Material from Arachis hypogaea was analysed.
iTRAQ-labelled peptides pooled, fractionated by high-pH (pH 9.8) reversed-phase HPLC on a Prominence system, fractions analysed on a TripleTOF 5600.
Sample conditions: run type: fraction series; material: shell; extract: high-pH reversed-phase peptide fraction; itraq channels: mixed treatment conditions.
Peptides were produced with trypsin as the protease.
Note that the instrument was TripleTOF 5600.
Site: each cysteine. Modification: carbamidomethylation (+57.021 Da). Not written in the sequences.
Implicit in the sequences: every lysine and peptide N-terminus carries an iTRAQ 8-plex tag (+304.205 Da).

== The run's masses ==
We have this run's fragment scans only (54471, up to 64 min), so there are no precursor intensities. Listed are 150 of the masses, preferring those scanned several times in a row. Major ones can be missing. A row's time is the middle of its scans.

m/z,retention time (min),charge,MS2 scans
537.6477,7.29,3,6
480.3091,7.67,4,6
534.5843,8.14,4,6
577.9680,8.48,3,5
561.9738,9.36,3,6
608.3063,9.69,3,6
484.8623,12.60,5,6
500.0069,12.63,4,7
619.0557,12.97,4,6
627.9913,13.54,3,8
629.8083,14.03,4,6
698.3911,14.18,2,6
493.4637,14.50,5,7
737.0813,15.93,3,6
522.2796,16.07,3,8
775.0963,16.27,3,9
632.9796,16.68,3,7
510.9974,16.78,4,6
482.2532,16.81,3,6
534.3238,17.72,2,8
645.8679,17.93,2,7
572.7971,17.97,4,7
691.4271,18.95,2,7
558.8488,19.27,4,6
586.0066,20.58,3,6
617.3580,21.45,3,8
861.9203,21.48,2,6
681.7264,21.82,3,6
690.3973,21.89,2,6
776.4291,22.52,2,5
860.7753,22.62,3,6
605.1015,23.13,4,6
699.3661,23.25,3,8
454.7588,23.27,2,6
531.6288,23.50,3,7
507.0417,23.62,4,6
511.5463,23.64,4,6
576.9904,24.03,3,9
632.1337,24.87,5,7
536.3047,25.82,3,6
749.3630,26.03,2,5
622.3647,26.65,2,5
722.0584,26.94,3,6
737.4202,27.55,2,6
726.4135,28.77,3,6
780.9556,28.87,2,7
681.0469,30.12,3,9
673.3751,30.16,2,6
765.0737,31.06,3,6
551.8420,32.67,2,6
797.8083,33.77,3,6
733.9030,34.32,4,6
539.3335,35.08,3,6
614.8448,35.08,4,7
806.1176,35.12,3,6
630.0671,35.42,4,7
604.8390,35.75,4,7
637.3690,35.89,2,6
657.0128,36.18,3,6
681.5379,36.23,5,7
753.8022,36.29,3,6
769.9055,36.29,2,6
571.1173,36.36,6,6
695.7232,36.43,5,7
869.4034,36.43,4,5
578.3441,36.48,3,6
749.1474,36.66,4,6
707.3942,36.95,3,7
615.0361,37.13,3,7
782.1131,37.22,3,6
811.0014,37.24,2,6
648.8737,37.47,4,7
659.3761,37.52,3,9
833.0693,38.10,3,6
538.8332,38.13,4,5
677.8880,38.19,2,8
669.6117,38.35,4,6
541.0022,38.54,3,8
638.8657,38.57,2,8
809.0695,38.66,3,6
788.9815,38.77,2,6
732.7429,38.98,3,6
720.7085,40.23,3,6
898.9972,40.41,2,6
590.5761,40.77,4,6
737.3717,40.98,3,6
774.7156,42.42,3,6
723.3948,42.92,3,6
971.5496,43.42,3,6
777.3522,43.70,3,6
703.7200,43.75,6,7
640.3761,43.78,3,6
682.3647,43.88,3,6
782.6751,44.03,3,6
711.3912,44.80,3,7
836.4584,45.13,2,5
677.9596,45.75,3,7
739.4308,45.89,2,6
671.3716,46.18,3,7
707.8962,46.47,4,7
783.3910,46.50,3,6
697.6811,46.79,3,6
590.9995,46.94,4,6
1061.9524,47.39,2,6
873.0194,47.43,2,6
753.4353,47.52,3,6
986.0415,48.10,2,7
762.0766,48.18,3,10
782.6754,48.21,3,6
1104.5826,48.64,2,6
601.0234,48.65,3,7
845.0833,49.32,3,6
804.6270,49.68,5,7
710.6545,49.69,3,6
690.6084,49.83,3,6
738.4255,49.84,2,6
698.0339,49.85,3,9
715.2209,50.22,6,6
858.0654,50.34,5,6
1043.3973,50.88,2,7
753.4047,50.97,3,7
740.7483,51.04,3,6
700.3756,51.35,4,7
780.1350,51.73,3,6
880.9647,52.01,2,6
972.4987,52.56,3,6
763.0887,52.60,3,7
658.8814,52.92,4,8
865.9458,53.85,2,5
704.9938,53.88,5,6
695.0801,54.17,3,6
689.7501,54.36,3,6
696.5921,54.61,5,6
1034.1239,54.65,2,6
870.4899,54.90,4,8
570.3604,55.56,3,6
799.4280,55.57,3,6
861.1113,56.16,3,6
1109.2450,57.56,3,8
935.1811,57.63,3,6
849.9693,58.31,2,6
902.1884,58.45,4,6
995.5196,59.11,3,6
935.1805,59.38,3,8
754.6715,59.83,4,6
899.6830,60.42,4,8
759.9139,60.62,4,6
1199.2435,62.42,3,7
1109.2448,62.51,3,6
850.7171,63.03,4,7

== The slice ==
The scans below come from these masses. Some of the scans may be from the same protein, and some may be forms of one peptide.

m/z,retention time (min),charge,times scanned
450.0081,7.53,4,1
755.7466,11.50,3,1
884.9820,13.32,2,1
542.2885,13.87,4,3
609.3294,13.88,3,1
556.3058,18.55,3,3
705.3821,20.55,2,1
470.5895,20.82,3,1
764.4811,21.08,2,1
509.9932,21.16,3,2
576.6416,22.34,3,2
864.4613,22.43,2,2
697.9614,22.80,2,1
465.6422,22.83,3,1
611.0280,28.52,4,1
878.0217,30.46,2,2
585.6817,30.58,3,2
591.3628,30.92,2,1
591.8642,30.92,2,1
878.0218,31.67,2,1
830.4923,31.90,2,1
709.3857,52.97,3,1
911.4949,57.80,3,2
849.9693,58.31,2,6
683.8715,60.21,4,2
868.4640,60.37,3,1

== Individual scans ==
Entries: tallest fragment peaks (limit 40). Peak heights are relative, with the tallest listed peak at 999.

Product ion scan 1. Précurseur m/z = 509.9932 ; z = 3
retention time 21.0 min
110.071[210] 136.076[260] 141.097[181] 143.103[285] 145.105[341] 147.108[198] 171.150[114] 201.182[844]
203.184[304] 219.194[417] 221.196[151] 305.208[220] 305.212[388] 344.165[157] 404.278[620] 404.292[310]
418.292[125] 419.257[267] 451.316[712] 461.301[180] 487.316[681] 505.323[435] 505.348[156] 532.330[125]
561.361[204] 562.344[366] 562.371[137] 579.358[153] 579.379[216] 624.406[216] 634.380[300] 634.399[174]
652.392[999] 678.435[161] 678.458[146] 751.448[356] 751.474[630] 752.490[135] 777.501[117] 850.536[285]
Assignment: VTFVVVQK
Confidence: 99%
Fragment assignments: 451.32 is y1+; 579.38 is y2+; 678.44 is y3+; 777.50 is y4+; 404.28 is b1+; 505.32 is b2+; 652.39 is b3+; 751.47 is b4+; 850.54 is b5+; 561.36 is y2-H2O+; 562.34 is y2-NH3+; 487.32 is b2-H2O+; 634.38 is b3-H2O+; 624.41 is a3+; 305.21 is intact tag

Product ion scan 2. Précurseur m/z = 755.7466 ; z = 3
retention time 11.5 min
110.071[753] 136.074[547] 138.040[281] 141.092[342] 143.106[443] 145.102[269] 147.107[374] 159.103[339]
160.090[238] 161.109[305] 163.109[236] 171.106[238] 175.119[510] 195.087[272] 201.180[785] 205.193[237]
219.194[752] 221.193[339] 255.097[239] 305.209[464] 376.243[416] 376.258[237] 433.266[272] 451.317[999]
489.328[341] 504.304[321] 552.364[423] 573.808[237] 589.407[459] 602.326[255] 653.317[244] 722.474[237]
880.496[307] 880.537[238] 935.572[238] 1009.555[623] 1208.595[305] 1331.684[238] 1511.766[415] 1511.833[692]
Assignment: AIVYEEHGQPDAVTK
Confidence: 99%
Fragment assignments: 451.32 is y1+; 552.36 is y2+; 722.47 is y4+; 376.24 is b1+; 489.33 is b2+; 880.50 is b5+; 1009.56 is b6+; 573.81 is b7++; 602.33 is b8++; 1331.68 is b9+; 110.07 is imm H; 136.07 is imm Y; 305.21 is intact tag

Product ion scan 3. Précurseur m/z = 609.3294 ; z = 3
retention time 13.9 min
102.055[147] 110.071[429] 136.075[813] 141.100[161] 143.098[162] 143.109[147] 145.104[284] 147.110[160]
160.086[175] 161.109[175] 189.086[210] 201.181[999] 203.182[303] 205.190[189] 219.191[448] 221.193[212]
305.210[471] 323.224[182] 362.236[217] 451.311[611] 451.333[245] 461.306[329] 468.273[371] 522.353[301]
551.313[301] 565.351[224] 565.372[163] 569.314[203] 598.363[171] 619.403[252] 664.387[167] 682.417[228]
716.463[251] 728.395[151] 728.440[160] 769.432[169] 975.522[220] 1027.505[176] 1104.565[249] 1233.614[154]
Assignment: YTISEEAYNK
Confidence: 99%
Fragment assignments: 451.31 is y1+; 565.35 is y2+; 468.27 is b1+; 569.31 is b2+; 769.43 is b4+; 1027.51 is b6+; 551.31 is b2-H2O+; 664.39 is b3-H2O+; 136.08 is imm Y; 305.21 is intact tag

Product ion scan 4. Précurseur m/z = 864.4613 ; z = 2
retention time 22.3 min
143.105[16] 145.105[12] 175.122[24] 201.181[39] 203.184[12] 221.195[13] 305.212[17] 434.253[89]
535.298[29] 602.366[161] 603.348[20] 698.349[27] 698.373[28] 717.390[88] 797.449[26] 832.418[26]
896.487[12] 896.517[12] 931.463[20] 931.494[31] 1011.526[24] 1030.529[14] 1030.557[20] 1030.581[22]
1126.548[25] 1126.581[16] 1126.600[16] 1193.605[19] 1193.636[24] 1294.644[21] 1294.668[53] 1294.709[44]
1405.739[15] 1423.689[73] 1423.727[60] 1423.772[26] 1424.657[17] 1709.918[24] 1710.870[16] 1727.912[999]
Assignment: ETYVVDDAGVLSR
Confidence: 99%
Fragment assignments: 175.12 is y1+; 602.37 is y6+; 717.39 is y7+; 832.42 is y8+; 931.49 is y9+; 1030.56 is y10+; 1193.61 is y11+; 1294.67 is y12+; 434.25 is b1+; 535.30 is b2+; 698.37 is b3+; 797.45 is b4+; 896.52 is b5+; 1011.53 is b6+; 1126.55 is b7+; 1727.91 is precursor+; 305.21 is intact tag

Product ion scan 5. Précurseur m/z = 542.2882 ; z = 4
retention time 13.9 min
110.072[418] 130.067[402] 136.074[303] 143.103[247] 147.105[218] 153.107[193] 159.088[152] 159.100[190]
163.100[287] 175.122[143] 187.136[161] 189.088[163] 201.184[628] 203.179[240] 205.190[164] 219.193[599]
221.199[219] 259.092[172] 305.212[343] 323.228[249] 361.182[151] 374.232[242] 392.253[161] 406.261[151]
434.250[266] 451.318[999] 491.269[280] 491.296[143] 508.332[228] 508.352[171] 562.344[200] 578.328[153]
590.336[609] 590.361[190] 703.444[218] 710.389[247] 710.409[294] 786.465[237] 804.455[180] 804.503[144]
Assignment: SWTGTIIGPHNTVHEGR
Confidence: 60%
Fragment assignments: 175.12 is y1+; 361.18 is y3+; 578.33 is b2+; 110.07 is imm H; 305.21 is intact tag

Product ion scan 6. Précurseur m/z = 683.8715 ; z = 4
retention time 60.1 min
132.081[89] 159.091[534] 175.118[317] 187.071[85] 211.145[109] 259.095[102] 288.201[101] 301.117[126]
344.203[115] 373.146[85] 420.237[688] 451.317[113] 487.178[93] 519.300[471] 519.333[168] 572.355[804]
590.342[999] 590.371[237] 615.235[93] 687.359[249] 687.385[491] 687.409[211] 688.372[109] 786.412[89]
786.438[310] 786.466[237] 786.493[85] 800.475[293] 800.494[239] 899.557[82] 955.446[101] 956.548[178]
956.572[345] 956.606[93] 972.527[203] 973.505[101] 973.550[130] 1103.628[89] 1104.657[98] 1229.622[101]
Assignment: DVAPLVGFLATDAGEWVN[Deamidated]GQVIR
Confidence: 99%
Fragment assignments: 175.12 is y1+; 288.20 is y2+; 572.36 is y5+; 687.39 is y6+; 786.44 is y7+; 972.53 is y8+; 1229.62 is y11+; 420.24 is b1+; 519.30 is b2+; 590.34 is b3+; 687.41 is b4+; 800.48 is b5+; 899.56 is b6+; 956.57 is b7+; 1103.63 is b8+; 187.07 is internal DA; 211.15 is internal PL; 373.15 is internal GEW; 159.09 is imm W

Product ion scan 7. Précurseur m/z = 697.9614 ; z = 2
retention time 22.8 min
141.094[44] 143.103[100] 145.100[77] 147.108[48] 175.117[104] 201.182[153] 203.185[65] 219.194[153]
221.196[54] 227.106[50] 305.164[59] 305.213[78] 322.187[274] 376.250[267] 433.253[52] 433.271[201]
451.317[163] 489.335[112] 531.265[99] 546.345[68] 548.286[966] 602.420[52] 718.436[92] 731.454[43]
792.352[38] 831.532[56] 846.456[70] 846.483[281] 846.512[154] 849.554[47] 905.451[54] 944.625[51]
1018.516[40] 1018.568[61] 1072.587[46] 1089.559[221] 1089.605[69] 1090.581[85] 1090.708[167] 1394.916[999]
Assignment: QITALLK
Confidence: 80%
Other possibilities: AIQTLLK (confidence 5%)
More than one sequence is compatible with the scan.
Fragment assignments (top candidate): 451.32 is y1+; 433.27 is b1+; 546.35 is b2+; 718.44 is b4+; 831.53 is b5+; 944.63 is b6+; 1394.92 is precursor+; 305.21 is intact tag
Likely also present: ALLEDPEFR (2+, m/z 697.39): 175.12 is y1+; 322.19 is y2+; 489.34 is b2+; 548.29 is y4+; 602.42 is b3+; 731.45 is b4+; 792.35 is y6+; 846.48 is b5+; 1018.52 is y8+; 1072.59 is b7+

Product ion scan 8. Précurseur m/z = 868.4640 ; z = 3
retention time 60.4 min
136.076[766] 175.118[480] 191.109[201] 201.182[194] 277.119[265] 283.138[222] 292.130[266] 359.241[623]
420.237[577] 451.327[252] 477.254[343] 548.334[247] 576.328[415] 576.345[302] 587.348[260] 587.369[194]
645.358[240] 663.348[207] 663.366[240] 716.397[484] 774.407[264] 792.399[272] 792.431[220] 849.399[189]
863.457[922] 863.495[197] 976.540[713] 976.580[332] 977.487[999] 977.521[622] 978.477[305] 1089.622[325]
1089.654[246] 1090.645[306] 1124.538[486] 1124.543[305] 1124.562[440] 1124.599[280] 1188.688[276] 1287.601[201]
Assignment: DGVSEGQFYQVLLFELDAIR
Confidence: 99%
Fragment assignments: 175.12 is y1+; 359.24 is y3+; 587.35 is y5+; 716.40 is y6+; 863.46 is y7+; 976.54 is y8+; 1089.62 is y9+; 1188.69 is y10+; 420.24 is b1+; 477.25 is b2+; 576.33 is b3+; 663.37 is b4+; 792.40 is b5+; 977.49 is b7+; 1124.54 is b8+; 1287.60 is b9+; 645.36 is b4-H2O+; 548.33 is a3+; 277.12 is internal FE; 292.13 is internal YQ; 136.08 is imm Y

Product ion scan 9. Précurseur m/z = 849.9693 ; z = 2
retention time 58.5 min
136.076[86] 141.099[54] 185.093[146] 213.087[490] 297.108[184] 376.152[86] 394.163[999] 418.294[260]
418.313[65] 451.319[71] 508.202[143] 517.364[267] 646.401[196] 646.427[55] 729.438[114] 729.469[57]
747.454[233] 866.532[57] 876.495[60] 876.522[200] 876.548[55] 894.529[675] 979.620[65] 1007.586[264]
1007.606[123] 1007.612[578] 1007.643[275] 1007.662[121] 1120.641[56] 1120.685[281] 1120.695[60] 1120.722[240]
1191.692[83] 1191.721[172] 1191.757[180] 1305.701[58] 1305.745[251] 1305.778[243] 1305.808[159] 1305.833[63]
Assignment: LVETFLLANPDY
Confidence: 99%
Fragment assignments: 297.11 is y2+; 394.16 is y3+; 508.20 is y4+; 418.29 is b1+; 517.36 is b2+; 646.40 is b3+; 747.45 is b4+; 894.53 is b5+; 1007.61 is b6+; 1120.70 is b7+; 1191.72 is b8+; 1305.78 is b9+; 376.15 is y3-H2O+; 729.44 is b4-H2O+; 876.52 is b5-H2O+; 866.53 is a5+; 185.09 is internal PD-CO; 213.09 is internal PD; 136.08 is imm Y

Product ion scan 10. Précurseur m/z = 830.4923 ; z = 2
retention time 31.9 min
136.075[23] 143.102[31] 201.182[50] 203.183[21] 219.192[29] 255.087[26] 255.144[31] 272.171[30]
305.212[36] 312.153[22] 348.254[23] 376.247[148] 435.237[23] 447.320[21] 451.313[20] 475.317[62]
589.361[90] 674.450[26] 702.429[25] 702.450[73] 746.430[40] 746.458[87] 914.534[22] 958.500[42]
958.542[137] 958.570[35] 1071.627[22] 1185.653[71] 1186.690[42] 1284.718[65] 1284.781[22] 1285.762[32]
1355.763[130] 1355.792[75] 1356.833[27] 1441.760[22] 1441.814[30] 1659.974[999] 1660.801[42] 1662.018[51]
Assignment: AVNIPDVIVYPR
Confidence: 99%
Fragment assignments: 272.17 is y2+; 435.24 is y3+; 746.46 is y6+; 958.54 is y8+; 1071.63 is y9+; 1185.65 is y10+; 1284.72 is y11+; 376.25 is b1+; 475.32 is b2+; 589.36 is b3+; 702.45 is b4+; 914.53 is b6+; 255.14 is y2-NH3+; 348.25 is a1+; 447.32 is a2+; 674.45 is a4+; 1659.97 is precursor+; 312.15 is internal PDV; 136.08 is imm Y; 305.21 is intact tag

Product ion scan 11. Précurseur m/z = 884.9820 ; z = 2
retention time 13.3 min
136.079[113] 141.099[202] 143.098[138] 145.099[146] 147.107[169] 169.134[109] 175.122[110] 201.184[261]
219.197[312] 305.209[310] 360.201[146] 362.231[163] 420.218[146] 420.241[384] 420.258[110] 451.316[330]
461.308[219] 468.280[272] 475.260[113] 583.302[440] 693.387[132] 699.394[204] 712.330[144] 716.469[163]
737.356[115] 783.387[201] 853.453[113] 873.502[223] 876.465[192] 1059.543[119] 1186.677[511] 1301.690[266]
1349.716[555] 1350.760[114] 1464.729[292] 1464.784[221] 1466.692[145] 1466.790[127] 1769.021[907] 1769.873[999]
Assignment: YN[Deamidated]EAIYSTAK
Confidence: 99%
Fragment assignments: 451.32 is y1+; 873.50 is y5+; 1186.68 is y8+; 1301.69 is y9+; 468.28 is b1+; 583.30 is b2+; 783.39 is b4+; 1059.54 is b6+; 876.47 is precursor-NH3++

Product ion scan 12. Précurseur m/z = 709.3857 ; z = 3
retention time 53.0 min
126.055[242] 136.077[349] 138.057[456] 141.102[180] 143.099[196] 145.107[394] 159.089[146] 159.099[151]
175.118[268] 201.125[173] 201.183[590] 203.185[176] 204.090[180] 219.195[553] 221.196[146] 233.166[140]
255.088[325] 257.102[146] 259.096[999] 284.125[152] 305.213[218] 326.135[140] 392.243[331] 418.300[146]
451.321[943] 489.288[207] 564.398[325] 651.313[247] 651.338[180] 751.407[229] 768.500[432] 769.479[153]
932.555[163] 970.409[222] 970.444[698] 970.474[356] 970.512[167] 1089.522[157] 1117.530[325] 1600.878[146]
Assignment: SGSN[Deamidated]GFDFIQGFLK
Confidence: 95%
Fragment assignments: 451.32 is y1+; 564.40 is y2+; 768.50 is y4+; 392.24 is b1+; 651.31 is b4+; 970.44 is b7+; 1117.53 is b8+; 1089.52 is a8+; 305.21 is intact tag

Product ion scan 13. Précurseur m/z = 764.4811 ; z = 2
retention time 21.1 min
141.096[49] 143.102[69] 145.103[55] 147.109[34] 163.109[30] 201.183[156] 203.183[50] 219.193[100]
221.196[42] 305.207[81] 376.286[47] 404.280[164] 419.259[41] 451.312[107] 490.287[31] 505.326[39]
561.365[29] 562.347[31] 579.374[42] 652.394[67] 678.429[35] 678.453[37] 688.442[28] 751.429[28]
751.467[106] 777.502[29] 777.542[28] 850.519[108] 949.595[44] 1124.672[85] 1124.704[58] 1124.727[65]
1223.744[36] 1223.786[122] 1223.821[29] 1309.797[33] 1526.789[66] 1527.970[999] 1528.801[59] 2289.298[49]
Same neutral mass as scan 1, in a different charge state and at about the same time. Shared peaks include that scan's b1+, b2+, b3+, b4+, b5+, y1+, y2+ and y4+.
Assignment: VTFVVVQK
Confidence: 90%
Fragment assignments: 451.31 is y1+; 579.37 is y2+; 678.45 is y3+; 777.50 is y4+; 1124.70 is y7+; 404.28 is b1+; 505.33 is b2+; 652.39 is b3+; 751.47 is b4+; 850.52 is b5+; 949.60 is b6+; 561.37 is y2-H2O+; 562.35 is y2-NH3+; 376.29 is a1+; 1527.97 is precursor+

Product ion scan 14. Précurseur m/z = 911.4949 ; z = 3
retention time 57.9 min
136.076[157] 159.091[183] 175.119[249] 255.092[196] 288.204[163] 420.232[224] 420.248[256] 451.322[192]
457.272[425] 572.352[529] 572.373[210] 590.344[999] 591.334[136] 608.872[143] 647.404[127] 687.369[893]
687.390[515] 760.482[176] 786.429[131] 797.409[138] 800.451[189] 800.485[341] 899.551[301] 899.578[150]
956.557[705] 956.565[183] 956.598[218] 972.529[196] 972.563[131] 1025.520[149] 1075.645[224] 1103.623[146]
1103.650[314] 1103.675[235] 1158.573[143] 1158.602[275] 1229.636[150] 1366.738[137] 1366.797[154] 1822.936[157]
Same neutral mass as scan 6, at another charge, but 2 min earlier. Shared peaks include scan 6's b7+, b8+, y1+, y2+, y5+, y6+, y8+ and y11+.
Assignment: DVAPLVGFLATDAGEWVN[Deamidated]GQVIR
Confidence: 99%
Fragment assignments: 175.12 is y1+; 288.20 is y2+; 572.35 is y5+; 687.37 is y6+; 972.53 is y8+; 1158.60 is y10+; 1229.64 is y11+; 420.23 is b1+; 590.34 is b3+; 687.39 is b4+; 800.49 is b5+; 899.55 is b6+; 956.57 is b7+; 1103.65 is b8+; 1075.65 is a8+; 1366.74 is precursor++; 159.09 is imm W

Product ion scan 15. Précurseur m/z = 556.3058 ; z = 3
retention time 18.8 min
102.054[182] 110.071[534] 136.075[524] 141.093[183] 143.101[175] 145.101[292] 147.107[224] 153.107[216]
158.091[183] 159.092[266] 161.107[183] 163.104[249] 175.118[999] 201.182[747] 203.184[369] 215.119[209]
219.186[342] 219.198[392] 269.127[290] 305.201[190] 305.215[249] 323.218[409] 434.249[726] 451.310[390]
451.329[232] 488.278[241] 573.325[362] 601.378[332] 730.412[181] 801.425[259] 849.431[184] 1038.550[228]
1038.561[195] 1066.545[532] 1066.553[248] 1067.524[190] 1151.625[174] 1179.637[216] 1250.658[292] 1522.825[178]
Assignment: ERFEAELALER
Confidence: 99%
Fragment assignments: 175.12 is y1+; 488.28 is y4+; 601.38 is y5+; 730.41 is y6+; 434.25 is b1+; 1066.55 is b6+; 1179.64 is b7+; 1250.66 is b8+; 158.09 is y1-NH3+; 573.33 is b2-NH3+; 849.43 is b4-NH3+; 1038.55 is a6+; 1151.63 is a7+; 102.05 is imm E

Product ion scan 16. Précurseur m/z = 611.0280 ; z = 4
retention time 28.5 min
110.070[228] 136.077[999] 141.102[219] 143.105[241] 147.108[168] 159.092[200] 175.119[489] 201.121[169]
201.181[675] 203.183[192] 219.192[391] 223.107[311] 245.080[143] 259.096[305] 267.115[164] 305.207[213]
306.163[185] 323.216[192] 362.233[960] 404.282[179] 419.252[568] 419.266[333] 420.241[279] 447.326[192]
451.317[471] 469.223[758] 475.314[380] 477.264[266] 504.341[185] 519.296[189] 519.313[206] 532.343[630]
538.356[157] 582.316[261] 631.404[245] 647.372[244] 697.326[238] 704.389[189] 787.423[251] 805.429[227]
Assignment: GIGDGTVSYGMDDGDDIYMR
Confidence: 99%
Fragment assignments: 175.12 is y1+; 306.16 is y2+; 469.22 is y3+; 582.32 is y4+; 697.33 is y5+; 362.23 is b1+; 475.31 is b2+; 532.34 is b3+; 647.37 is b4+; 704.39 is b5+; 805.43 is b6+; 787.42 is b6-H2O+; 447.33 is a2+; 504.34 is a3+; 136.08 is imm Y

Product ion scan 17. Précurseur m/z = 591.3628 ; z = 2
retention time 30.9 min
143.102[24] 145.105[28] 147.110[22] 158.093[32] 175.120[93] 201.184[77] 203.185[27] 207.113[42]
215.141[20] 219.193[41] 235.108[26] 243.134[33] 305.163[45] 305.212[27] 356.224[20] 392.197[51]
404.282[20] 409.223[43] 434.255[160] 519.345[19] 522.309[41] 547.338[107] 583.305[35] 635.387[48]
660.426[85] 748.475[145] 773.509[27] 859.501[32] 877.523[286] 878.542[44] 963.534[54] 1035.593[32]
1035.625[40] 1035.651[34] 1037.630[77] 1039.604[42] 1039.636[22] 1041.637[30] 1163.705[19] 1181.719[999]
Assignment: ELLISFR
Confidence: 95%
Fragment assignments: 175.12 is y1+; 409.22 is y3+; 522.31 is y4+; 635.39 is y5+; 748.48 is y6+; 434.26 is b1+; 547.34 is b2+; 660.43 is b3+; 773.51 is b4+; 158.09 is y1-NH3+; 305.16 is y2-NH3+; 392.20 is y3-NH3+; 519.35 is a2+; 1181.72 is precursor+; 305.21 is intact tag

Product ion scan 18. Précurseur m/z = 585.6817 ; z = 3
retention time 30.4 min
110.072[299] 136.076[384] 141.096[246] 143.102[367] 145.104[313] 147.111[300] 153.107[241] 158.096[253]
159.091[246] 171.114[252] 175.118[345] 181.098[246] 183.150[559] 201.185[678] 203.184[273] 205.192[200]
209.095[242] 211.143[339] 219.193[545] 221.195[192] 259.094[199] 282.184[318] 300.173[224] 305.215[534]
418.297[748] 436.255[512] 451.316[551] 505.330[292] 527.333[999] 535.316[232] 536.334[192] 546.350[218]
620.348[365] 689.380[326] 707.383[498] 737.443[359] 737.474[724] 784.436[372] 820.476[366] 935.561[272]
Assignment: LSN[Deamidated]SLPTPIPIAAR
Confidence: 99%
Fragment assignments: 175.12 is y1+; 527.33 is y5+; 737.47 is y7+; 935.56 is y9+; 418.30 is b1+; 505.33 is b2+; 620.35 is b3+; 707.38 is b4+; 820.48 is b5+; 158.10 is y1-NH3+; 689.38 is b4-H2O+; 282.18 is internal PIA; 305.22 is intact tag

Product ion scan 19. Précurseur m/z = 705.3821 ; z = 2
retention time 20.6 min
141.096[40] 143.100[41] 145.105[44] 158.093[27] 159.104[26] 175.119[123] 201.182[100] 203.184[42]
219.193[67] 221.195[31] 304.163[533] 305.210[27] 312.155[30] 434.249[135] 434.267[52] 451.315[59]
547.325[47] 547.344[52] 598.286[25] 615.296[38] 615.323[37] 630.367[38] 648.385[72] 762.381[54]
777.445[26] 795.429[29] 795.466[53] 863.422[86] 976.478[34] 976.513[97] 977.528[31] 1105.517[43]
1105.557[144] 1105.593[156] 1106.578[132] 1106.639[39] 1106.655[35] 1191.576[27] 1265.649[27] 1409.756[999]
Assignment: ELTFPVDER
Confidence: 99%
Fragment assignments: 175.12 is y1+; 304.16 is y2+; 762.38 is y6+; 863.42 is y7+; 976.51 is y8+; 434.25 is b1+; 547.34 is b2+; 648.39 is b3+; 795.47 is b4+; 158.09 is y1-NH3+; 598.29 is y5-NH3+; 630.37 is b3-H2O+; 777.45 is b4-H2O+; 1409.76 is precursor+; 312.16 is internal PVD

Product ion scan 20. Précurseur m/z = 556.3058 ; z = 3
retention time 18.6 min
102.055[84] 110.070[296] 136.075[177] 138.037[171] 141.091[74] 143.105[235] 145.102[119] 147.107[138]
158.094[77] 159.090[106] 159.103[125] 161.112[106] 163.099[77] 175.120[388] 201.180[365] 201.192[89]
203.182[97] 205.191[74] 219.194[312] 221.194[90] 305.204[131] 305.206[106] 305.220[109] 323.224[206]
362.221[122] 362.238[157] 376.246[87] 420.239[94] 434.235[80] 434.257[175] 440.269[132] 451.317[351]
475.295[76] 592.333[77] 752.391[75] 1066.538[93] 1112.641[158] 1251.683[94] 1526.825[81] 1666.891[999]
The same precursor as scan 15 and at about the same time. The peaks in common include scan 15's b1+, b6+ and y1+.
Assignment: ERFEAELALER
Confidence: 90%
Fragment assignments: 175.12 is y1+; 434.26 is b1+; 1066.54 is b6+; 158.09 is y1-NH3+; 102.06 is imm E

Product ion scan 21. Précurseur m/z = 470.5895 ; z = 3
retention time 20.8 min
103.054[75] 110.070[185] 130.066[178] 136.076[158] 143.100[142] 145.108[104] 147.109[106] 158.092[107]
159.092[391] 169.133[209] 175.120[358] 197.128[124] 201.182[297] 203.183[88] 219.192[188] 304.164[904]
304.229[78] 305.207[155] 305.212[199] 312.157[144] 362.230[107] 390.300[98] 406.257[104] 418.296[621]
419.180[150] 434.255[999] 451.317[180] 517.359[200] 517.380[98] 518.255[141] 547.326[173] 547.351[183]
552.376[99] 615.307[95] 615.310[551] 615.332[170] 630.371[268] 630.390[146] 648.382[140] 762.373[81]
Same neutral mass as scan 19, in a different charge state and at about the same time. Shared peaks include scan 19's b1+, b3+, y1+, y2+ and y6+.
Assignment: ELTFPVDER
Confidence: 99%
Fragment assignments: 175.12 is y1+; 304.16 is y2+; 419.18 is y3+; 518.26 is y4+; 615.31 is y5+; 762.37 is y6+; 434.26 is b1+; 648.38 is b3+; 158.09 is y1-NH3+; 630.37 is b3-H2O+; 406.26 is a1+; 169.13 is internal PV-CO; 197.13 is internal PV; 312.16 is internal PVD; 305.21 is intact tag

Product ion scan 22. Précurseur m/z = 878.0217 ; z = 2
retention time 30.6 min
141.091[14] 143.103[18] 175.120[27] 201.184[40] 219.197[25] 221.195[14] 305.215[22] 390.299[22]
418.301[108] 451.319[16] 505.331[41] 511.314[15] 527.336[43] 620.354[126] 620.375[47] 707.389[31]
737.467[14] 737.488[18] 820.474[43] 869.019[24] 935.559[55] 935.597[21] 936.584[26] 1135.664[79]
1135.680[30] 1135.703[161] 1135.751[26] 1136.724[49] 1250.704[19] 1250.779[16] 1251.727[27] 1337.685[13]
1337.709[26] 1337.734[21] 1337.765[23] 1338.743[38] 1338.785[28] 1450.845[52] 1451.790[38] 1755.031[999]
Same neutral mass as scan 18, in a different charge state and at about the same time. Shared peaks include scan 18's b2+, b3+, b4+, b5+, y1+, y5+, y7+ and y9+.
Assignment: LSN[Deamidated]SLPTPIPIAAR
Confidence: 99%
Fragment assignments: 175.12 is y1+; 527.34 is y5+; 737.47 is y7+; 935.56 is y9+; 1135.68 is y11+; 1250.70 is y12+; 1337.73 is y13+; 418.30 is b1+; 505.33 is b2+; 620.35 is b3+; 707.39 is b4+; 820.47 is b5+; 390.30 is a1+; 869.02 is precursor-H2O++; 1755.03 is precursor+; 305.22 is intact tag

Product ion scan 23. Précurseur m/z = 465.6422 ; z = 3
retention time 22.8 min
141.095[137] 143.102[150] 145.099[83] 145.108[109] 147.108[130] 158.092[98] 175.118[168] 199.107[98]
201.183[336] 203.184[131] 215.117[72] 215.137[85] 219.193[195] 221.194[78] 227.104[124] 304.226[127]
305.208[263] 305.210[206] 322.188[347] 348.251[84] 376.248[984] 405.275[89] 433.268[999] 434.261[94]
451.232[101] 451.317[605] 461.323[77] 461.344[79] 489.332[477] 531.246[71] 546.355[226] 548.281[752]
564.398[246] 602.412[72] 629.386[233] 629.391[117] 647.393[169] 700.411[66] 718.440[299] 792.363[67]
Assignment: QITALLK
Confidence: 95%
Fragment assignments: 451.32 is y1+; 564.40 is y2+; 433.27 is b1+; 546.36 is b2+; 647.39 is b3+; 718.44 is b4+; 629.39 is b3-H2O+; 405.28 is a1+; 305.21 is intact tag

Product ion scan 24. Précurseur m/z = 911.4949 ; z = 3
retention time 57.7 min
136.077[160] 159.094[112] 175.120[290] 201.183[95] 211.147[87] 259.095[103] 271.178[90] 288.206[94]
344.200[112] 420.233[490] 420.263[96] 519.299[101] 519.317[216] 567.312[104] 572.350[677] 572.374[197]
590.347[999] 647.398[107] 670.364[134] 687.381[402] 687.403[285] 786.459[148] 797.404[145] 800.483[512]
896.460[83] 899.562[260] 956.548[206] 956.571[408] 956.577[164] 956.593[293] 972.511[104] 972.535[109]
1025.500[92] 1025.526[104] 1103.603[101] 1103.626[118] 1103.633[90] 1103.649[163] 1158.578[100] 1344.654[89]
The same precursor as scan 14 and at about the same time. The peaks in common include that scan's b7+, b8+, y1+, y2+, y5+, y6+, y8+ and y10+.
Assignment: DVAPLVGFLATDAGEWVN[Deamidated]GQVIR
Confidence: 98%
Fragment assignments: 175.12 is y1+; 288.21 is y2+; 572.35 is y5+; 687.38 is y6+; 344.20 is y6++; 786.46 is y7+; 972.54 is y8+; 1158.58 is y10+; 1344.65 is y12+; 420.23 is b1+; 519.32 is b2+; 590.35 is b3+; 687.40 is b4+; 800.48 is b5+; 899.56 is b6+; 956.57 is b7+; 1103.63 is b8+; 271.18 is y2-NH3+; 670.36 is y6-NH3+; 211.15 is internal PL; 159.09 is imm W

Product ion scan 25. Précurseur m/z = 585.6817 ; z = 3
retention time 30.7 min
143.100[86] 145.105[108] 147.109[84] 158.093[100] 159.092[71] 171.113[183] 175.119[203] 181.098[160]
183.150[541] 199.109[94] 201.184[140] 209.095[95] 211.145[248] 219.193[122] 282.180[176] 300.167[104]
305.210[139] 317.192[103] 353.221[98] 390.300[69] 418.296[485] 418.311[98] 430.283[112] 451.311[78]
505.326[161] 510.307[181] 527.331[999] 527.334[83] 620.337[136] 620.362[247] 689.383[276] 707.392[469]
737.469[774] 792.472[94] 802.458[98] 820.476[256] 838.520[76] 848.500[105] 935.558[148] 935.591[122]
The same precursor as scan 18 and at about the same time. Recurring here: scan 18's b2+, b3+, b4+, b5+, y1+, y5+, y7+ and y9+.
Assignment: LSN[Deamidated]SLPTPIPIAAR
Confidence: 99%
Fragment assignments: 175.12 is y1+; 317.19 is y3+; 430.28 is y4+; 527.33 is y5+; 737.47 is y7+; 838.52 is y8+; 935.56 is y9+; 418.30 is b1+; 505.33 is b2+; 620.36 is b3+; 707.39 is b4+; 820.48 is b5+; 158.09 is y1-NH3+; 300.17 is y3-NH3+; 510.31 is y5-NH3+; 689.38 is b4-H2O+; 802.46 is b5-H2O+; 390.30 is a1+; 171.11 is internal PT-CO; 181.10 is internal PT-H2O; 183.15 is internal LP-CO; 199.11 is internal PT; 211.15 is internal LP; 282.18 is internal PIA; 353.22 is internal PIAA

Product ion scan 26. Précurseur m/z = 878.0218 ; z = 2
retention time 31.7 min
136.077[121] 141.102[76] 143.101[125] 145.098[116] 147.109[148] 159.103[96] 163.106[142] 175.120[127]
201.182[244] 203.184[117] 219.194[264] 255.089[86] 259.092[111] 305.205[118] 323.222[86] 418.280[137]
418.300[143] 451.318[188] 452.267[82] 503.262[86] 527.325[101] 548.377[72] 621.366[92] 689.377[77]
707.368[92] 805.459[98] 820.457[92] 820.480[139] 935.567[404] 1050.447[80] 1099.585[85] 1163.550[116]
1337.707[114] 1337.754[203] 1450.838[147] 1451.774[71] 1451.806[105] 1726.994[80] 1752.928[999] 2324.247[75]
The same precursor as scan 22. Shared peaks include scan 22's b1+, b5+, y1+, y9+ and y13+.
Assignment: LSN[Deamidated]SLPTPIPIAAR
Confidence: 70%
Fragment assignments: 175.12 is y1+; 935.57 is y9+; 1337.75 is y13+; 418.30 is b1+; 820.48 is b5+; 689.38 is b4-H2O+

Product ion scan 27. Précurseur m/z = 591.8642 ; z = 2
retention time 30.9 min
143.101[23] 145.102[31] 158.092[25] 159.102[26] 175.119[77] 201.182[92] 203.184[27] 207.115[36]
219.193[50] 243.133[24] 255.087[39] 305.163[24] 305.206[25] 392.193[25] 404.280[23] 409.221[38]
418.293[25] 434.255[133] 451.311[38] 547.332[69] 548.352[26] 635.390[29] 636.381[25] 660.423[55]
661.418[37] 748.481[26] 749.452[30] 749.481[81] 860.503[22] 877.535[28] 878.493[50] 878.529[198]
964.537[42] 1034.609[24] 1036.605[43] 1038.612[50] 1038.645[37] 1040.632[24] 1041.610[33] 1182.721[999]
Assignment: ELLISFR selected as M+1
Confidence: 95%
Fragment assignments: 175.12 is y1+; 409.22 is y3+; 635.39 is y5+; 748.48 is y6+; 434.26 is b1+; 547.33 is b2+; 660.42 is b3+; 158.09 is y1-NH3+; 305.16 is y2-NH3+; 392.19 is y3-NH3+; 749.48 is y6+ iso1

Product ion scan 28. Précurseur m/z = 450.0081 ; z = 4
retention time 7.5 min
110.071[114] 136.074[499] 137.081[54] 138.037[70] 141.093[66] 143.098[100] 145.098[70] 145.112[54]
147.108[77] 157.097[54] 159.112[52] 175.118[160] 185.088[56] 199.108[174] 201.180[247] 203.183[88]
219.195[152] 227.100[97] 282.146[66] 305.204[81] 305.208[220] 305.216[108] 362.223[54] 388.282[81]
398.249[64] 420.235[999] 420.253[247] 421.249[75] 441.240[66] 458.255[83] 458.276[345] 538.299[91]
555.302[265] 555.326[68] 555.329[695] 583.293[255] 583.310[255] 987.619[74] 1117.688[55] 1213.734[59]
Assignment: DYPEKPPSVR selected as M+1
Confidence: 99%
Fragment assignments: 175.12 is y1+; 458.28 is y4+; 555.33 is y5+; 987.62 is y6+; 1213.73 is y8+; 420.24 is b1+; 583.31 is b2+; 441.24 is y4-NH3+; 538.30 is y5-NH3+; 555.30 is a2+; 282.15 is internal PPS; 136.07 is imm Y; 305.22 is intact tag

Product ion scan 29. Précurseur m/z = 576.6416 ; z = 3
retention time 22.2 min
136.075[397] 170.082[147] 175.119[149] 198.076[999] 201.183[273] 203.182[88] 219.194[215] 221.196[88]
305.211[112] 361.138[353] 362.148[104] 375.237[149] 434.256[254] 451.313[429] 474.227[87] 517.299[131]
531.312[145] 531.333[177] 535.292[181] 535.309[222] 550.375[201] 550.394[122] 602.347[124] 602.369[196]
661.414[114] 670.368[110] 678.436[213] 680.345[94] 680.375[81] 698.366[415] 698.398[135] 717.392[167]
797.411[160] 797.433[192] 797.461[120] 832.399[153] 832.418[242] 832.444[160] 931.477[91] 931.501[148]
Same neutral mass as scan 4, in a different charge state and at about the same time. Shared peaks include that scan's b2+, b3+, b4+, y1+, y6+, y7+, y8+ and y9+.
Assignment: ETYVVDDAGVLSR
Confidence: 99%
Fragment assignments: 175.12 is y1+; 375.24 is y3+; 531.33 is y5+; 602.37 is y6+; 717.39 is y7+; 832.42 is y8+; 931.48 is y9+; 434.26 is b1+; 535.31 is b2+; 698.37 is b3+; 797.43 is b4+; 517.30 is b2-H2O+; 680.35 is b3-H2O+; 670.37 is a3+; 136.08 is imm Y; 305.21 is intact tag

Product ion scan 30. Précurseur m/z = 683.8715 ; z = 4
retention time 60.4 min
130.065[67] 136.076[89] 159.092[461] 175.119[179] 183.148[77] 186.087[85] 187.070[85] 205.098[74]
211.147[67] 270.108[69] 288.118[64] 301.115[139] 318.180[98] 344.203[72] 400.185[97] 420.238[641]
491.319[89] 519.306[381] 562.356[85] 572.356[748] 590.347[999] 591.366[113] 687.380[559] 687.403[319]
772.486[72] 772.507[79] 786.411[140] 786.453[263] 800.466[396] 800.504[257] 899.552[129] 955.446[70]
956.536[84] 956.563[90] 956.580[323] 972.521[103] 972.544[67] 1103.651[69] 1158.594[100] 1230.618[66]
Same precursor as scan 6 and at about the same time. Shared peaks include that scan's b6+, b7+, b8+, y1+, y5+, y6+, y7+ and y8+.
Assignment: DVAPLVGFLATDAGEWVN[Deamidated]GQVIR
Confidence: 99%
Fragment assignments: 175.12 is y1+; 572.36 is y5+; 687.38 is y6+; 786.45 is y7+; 972.52 is y8+; 1158.59 is y10+; 420.24 is b1+; 519.31 is b2+; 590.35 is b3+; 687.40 is b4+; 800.47 is b5+; 899.55 is b6+; 956.58 is b7+; 1103.65 is b8+; 491.32 is a2+; 562.36 is a3+; 772.49 is a5+; 186.09 is internal GQ; 187.07 is internal DA; 205.10 is internal GF; 270.11 is internal ATD-H2O; 288.12 is internal ATD; 301.12 is internal N[Deamidated]GQ; 318.18 is internal GFL; 400.19 is internal VN[Deamidated]GQ; 159.09 is imm W

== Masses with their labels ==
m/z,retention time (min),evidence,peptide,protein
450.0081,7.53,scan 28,DYPEKPPSVR selected as M+1,UBC core domain-containing protein (A0A445E7J6)
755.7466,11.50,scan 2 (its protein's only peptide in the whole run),AIVYEEHGQPDAVTK,"Enoyl-[acyl-carrier-protein] reductase, mitochondrial (A0A445BVQ2) (rests on one peptide)"
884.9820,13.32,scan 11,YN[Deamidated]EAIYSTAK,UPF0603 protein (A0A444XLM2)
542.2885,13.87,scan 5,SWTGTIIGPHNTVHEGR (uncertain),"UBC core domain-containing protein (A0A445E7J6), if the peptide is right"
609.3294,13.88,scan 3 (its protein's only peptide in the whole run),YTISEEAYNK,BED-type domain-containing protein (A0A445DTX0) (rests on one peptide)
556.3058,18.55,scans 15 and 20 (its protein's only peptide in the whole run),ERFEAELALER,RWD domain-containing protein (A0A6B9V3T5) (rests on one peptide)
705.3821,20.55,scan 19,ELTFPVDER,Protein argonaute (A0A445D151)
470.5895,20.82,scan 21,ELTFPVDER,Protein argonaute (A0A445D151)
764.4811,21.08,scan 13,VTFVVVQK,Protein argonaute (A0A445D151)
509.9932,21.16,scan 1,VTFVVVQK,Protein argonaute (A0A445D151)
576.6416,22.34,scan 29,ETYVVDDAGVLSR,UPF0603 protein (A0A444XLM2)
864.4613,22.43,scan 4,ETYVVDDAGVLSR,UPF0603 protein (A0A444XLM2)
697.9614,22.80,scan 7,QITALLK (uncertain),"Protein argonaute (A0A445D151), if the peptide is right"
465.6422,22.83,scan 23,QITALLK,Protein argonaute (A0A445D151)
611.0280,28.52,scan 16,GIGDGTVSYGMDDGDDIYMR,UBC core domain-containing protein (A0A445E7J6)
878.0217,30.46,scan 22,LSN[Deamidated]SLPTPIPIAAR,cytokinin dehydrogenase (A0A445AUP0)
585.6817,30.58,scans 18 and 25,LSN[Deamidated]SLPTPIPIAAR,cytokinin dehydrogenase (A0A445AUP0)
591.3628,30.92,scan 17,ELLISFR,Protein argonaute (A0A445D151)
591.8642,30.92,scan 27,ELLISFR selected as M+1,Protein argonaute (A0A445D151)
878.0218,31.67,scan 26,LSN[Deamidated]SLPTPIPIAAR (uncertain),"cytokinin dehydrogenase (A0A445AUP0), if the peptide is right"
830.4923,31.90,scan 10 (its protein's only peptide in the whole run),AVNIPDVIVYPR,D-lactate dehydrogenase (cytochrome) (A0A445CM21) (rests on one peptide)
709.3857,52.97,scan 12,SGSN[Deamidated]GFDFIQGFLK,cytokinin dehydrogenase (A0A445AUP0)
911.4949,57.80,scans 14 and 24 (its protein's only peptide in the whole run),DVAPLVGFLATDAGEWVN[Deamidated]GQVIR,Ketoreductase domain-containing protein (A0A445CT02) (rests on one peptide)
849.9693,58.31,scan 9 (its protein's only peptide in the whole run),LVETFLLANPDY,Bet v I/Major latex protein domain-containing protein (A0A444ZFJ7) (rests on one peptide)
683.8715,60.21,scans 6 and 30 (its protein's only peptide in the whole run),DVAPLVGFLATDAGEWVN[Deamidated]GQVIR,Ketoreductase domain-containing protein (A0A445CT02) (rests on one peptide)
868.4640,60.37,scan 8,DGVSEGQFYQVLLFELDAIR,Protein argonaute (A0A445D151)

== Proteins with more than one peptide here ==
- Scans 1, 8, 13, 17, 19, 21, 23 and 27: 5 peptides of Protein argonaute (Ahy_A05g022602, A0A445D151). These scans cover residues 457-465, 523-529, 834-840, 855-874 and 888-895 of its 1057 residues. Scan 7 may belong here too.
- Scans 4, 11 and 29: 2 peptides of UPF0603 protein (Ahy_B09g096649, A0A444XLM2). These scans cover residues 103-115 and 217-226 of its 291 residues.
- Scans 12, 18, 22 and 25: 2 peptides of cytokinin dehydrogenase (Ahy_B01g054981, A0A445AUP0). These scans cover residues 92-105 and 285-298 of its 532 residues. Scan 26 may belong here too.
- Scans 16 and 28: 2 peptides of UBC core domain-containing protein (Ahy_A02g005656, A0A445E7J6). These scans cover residues 28-47 and 75-84 of its 146 residues. Scan 5 may belong here too.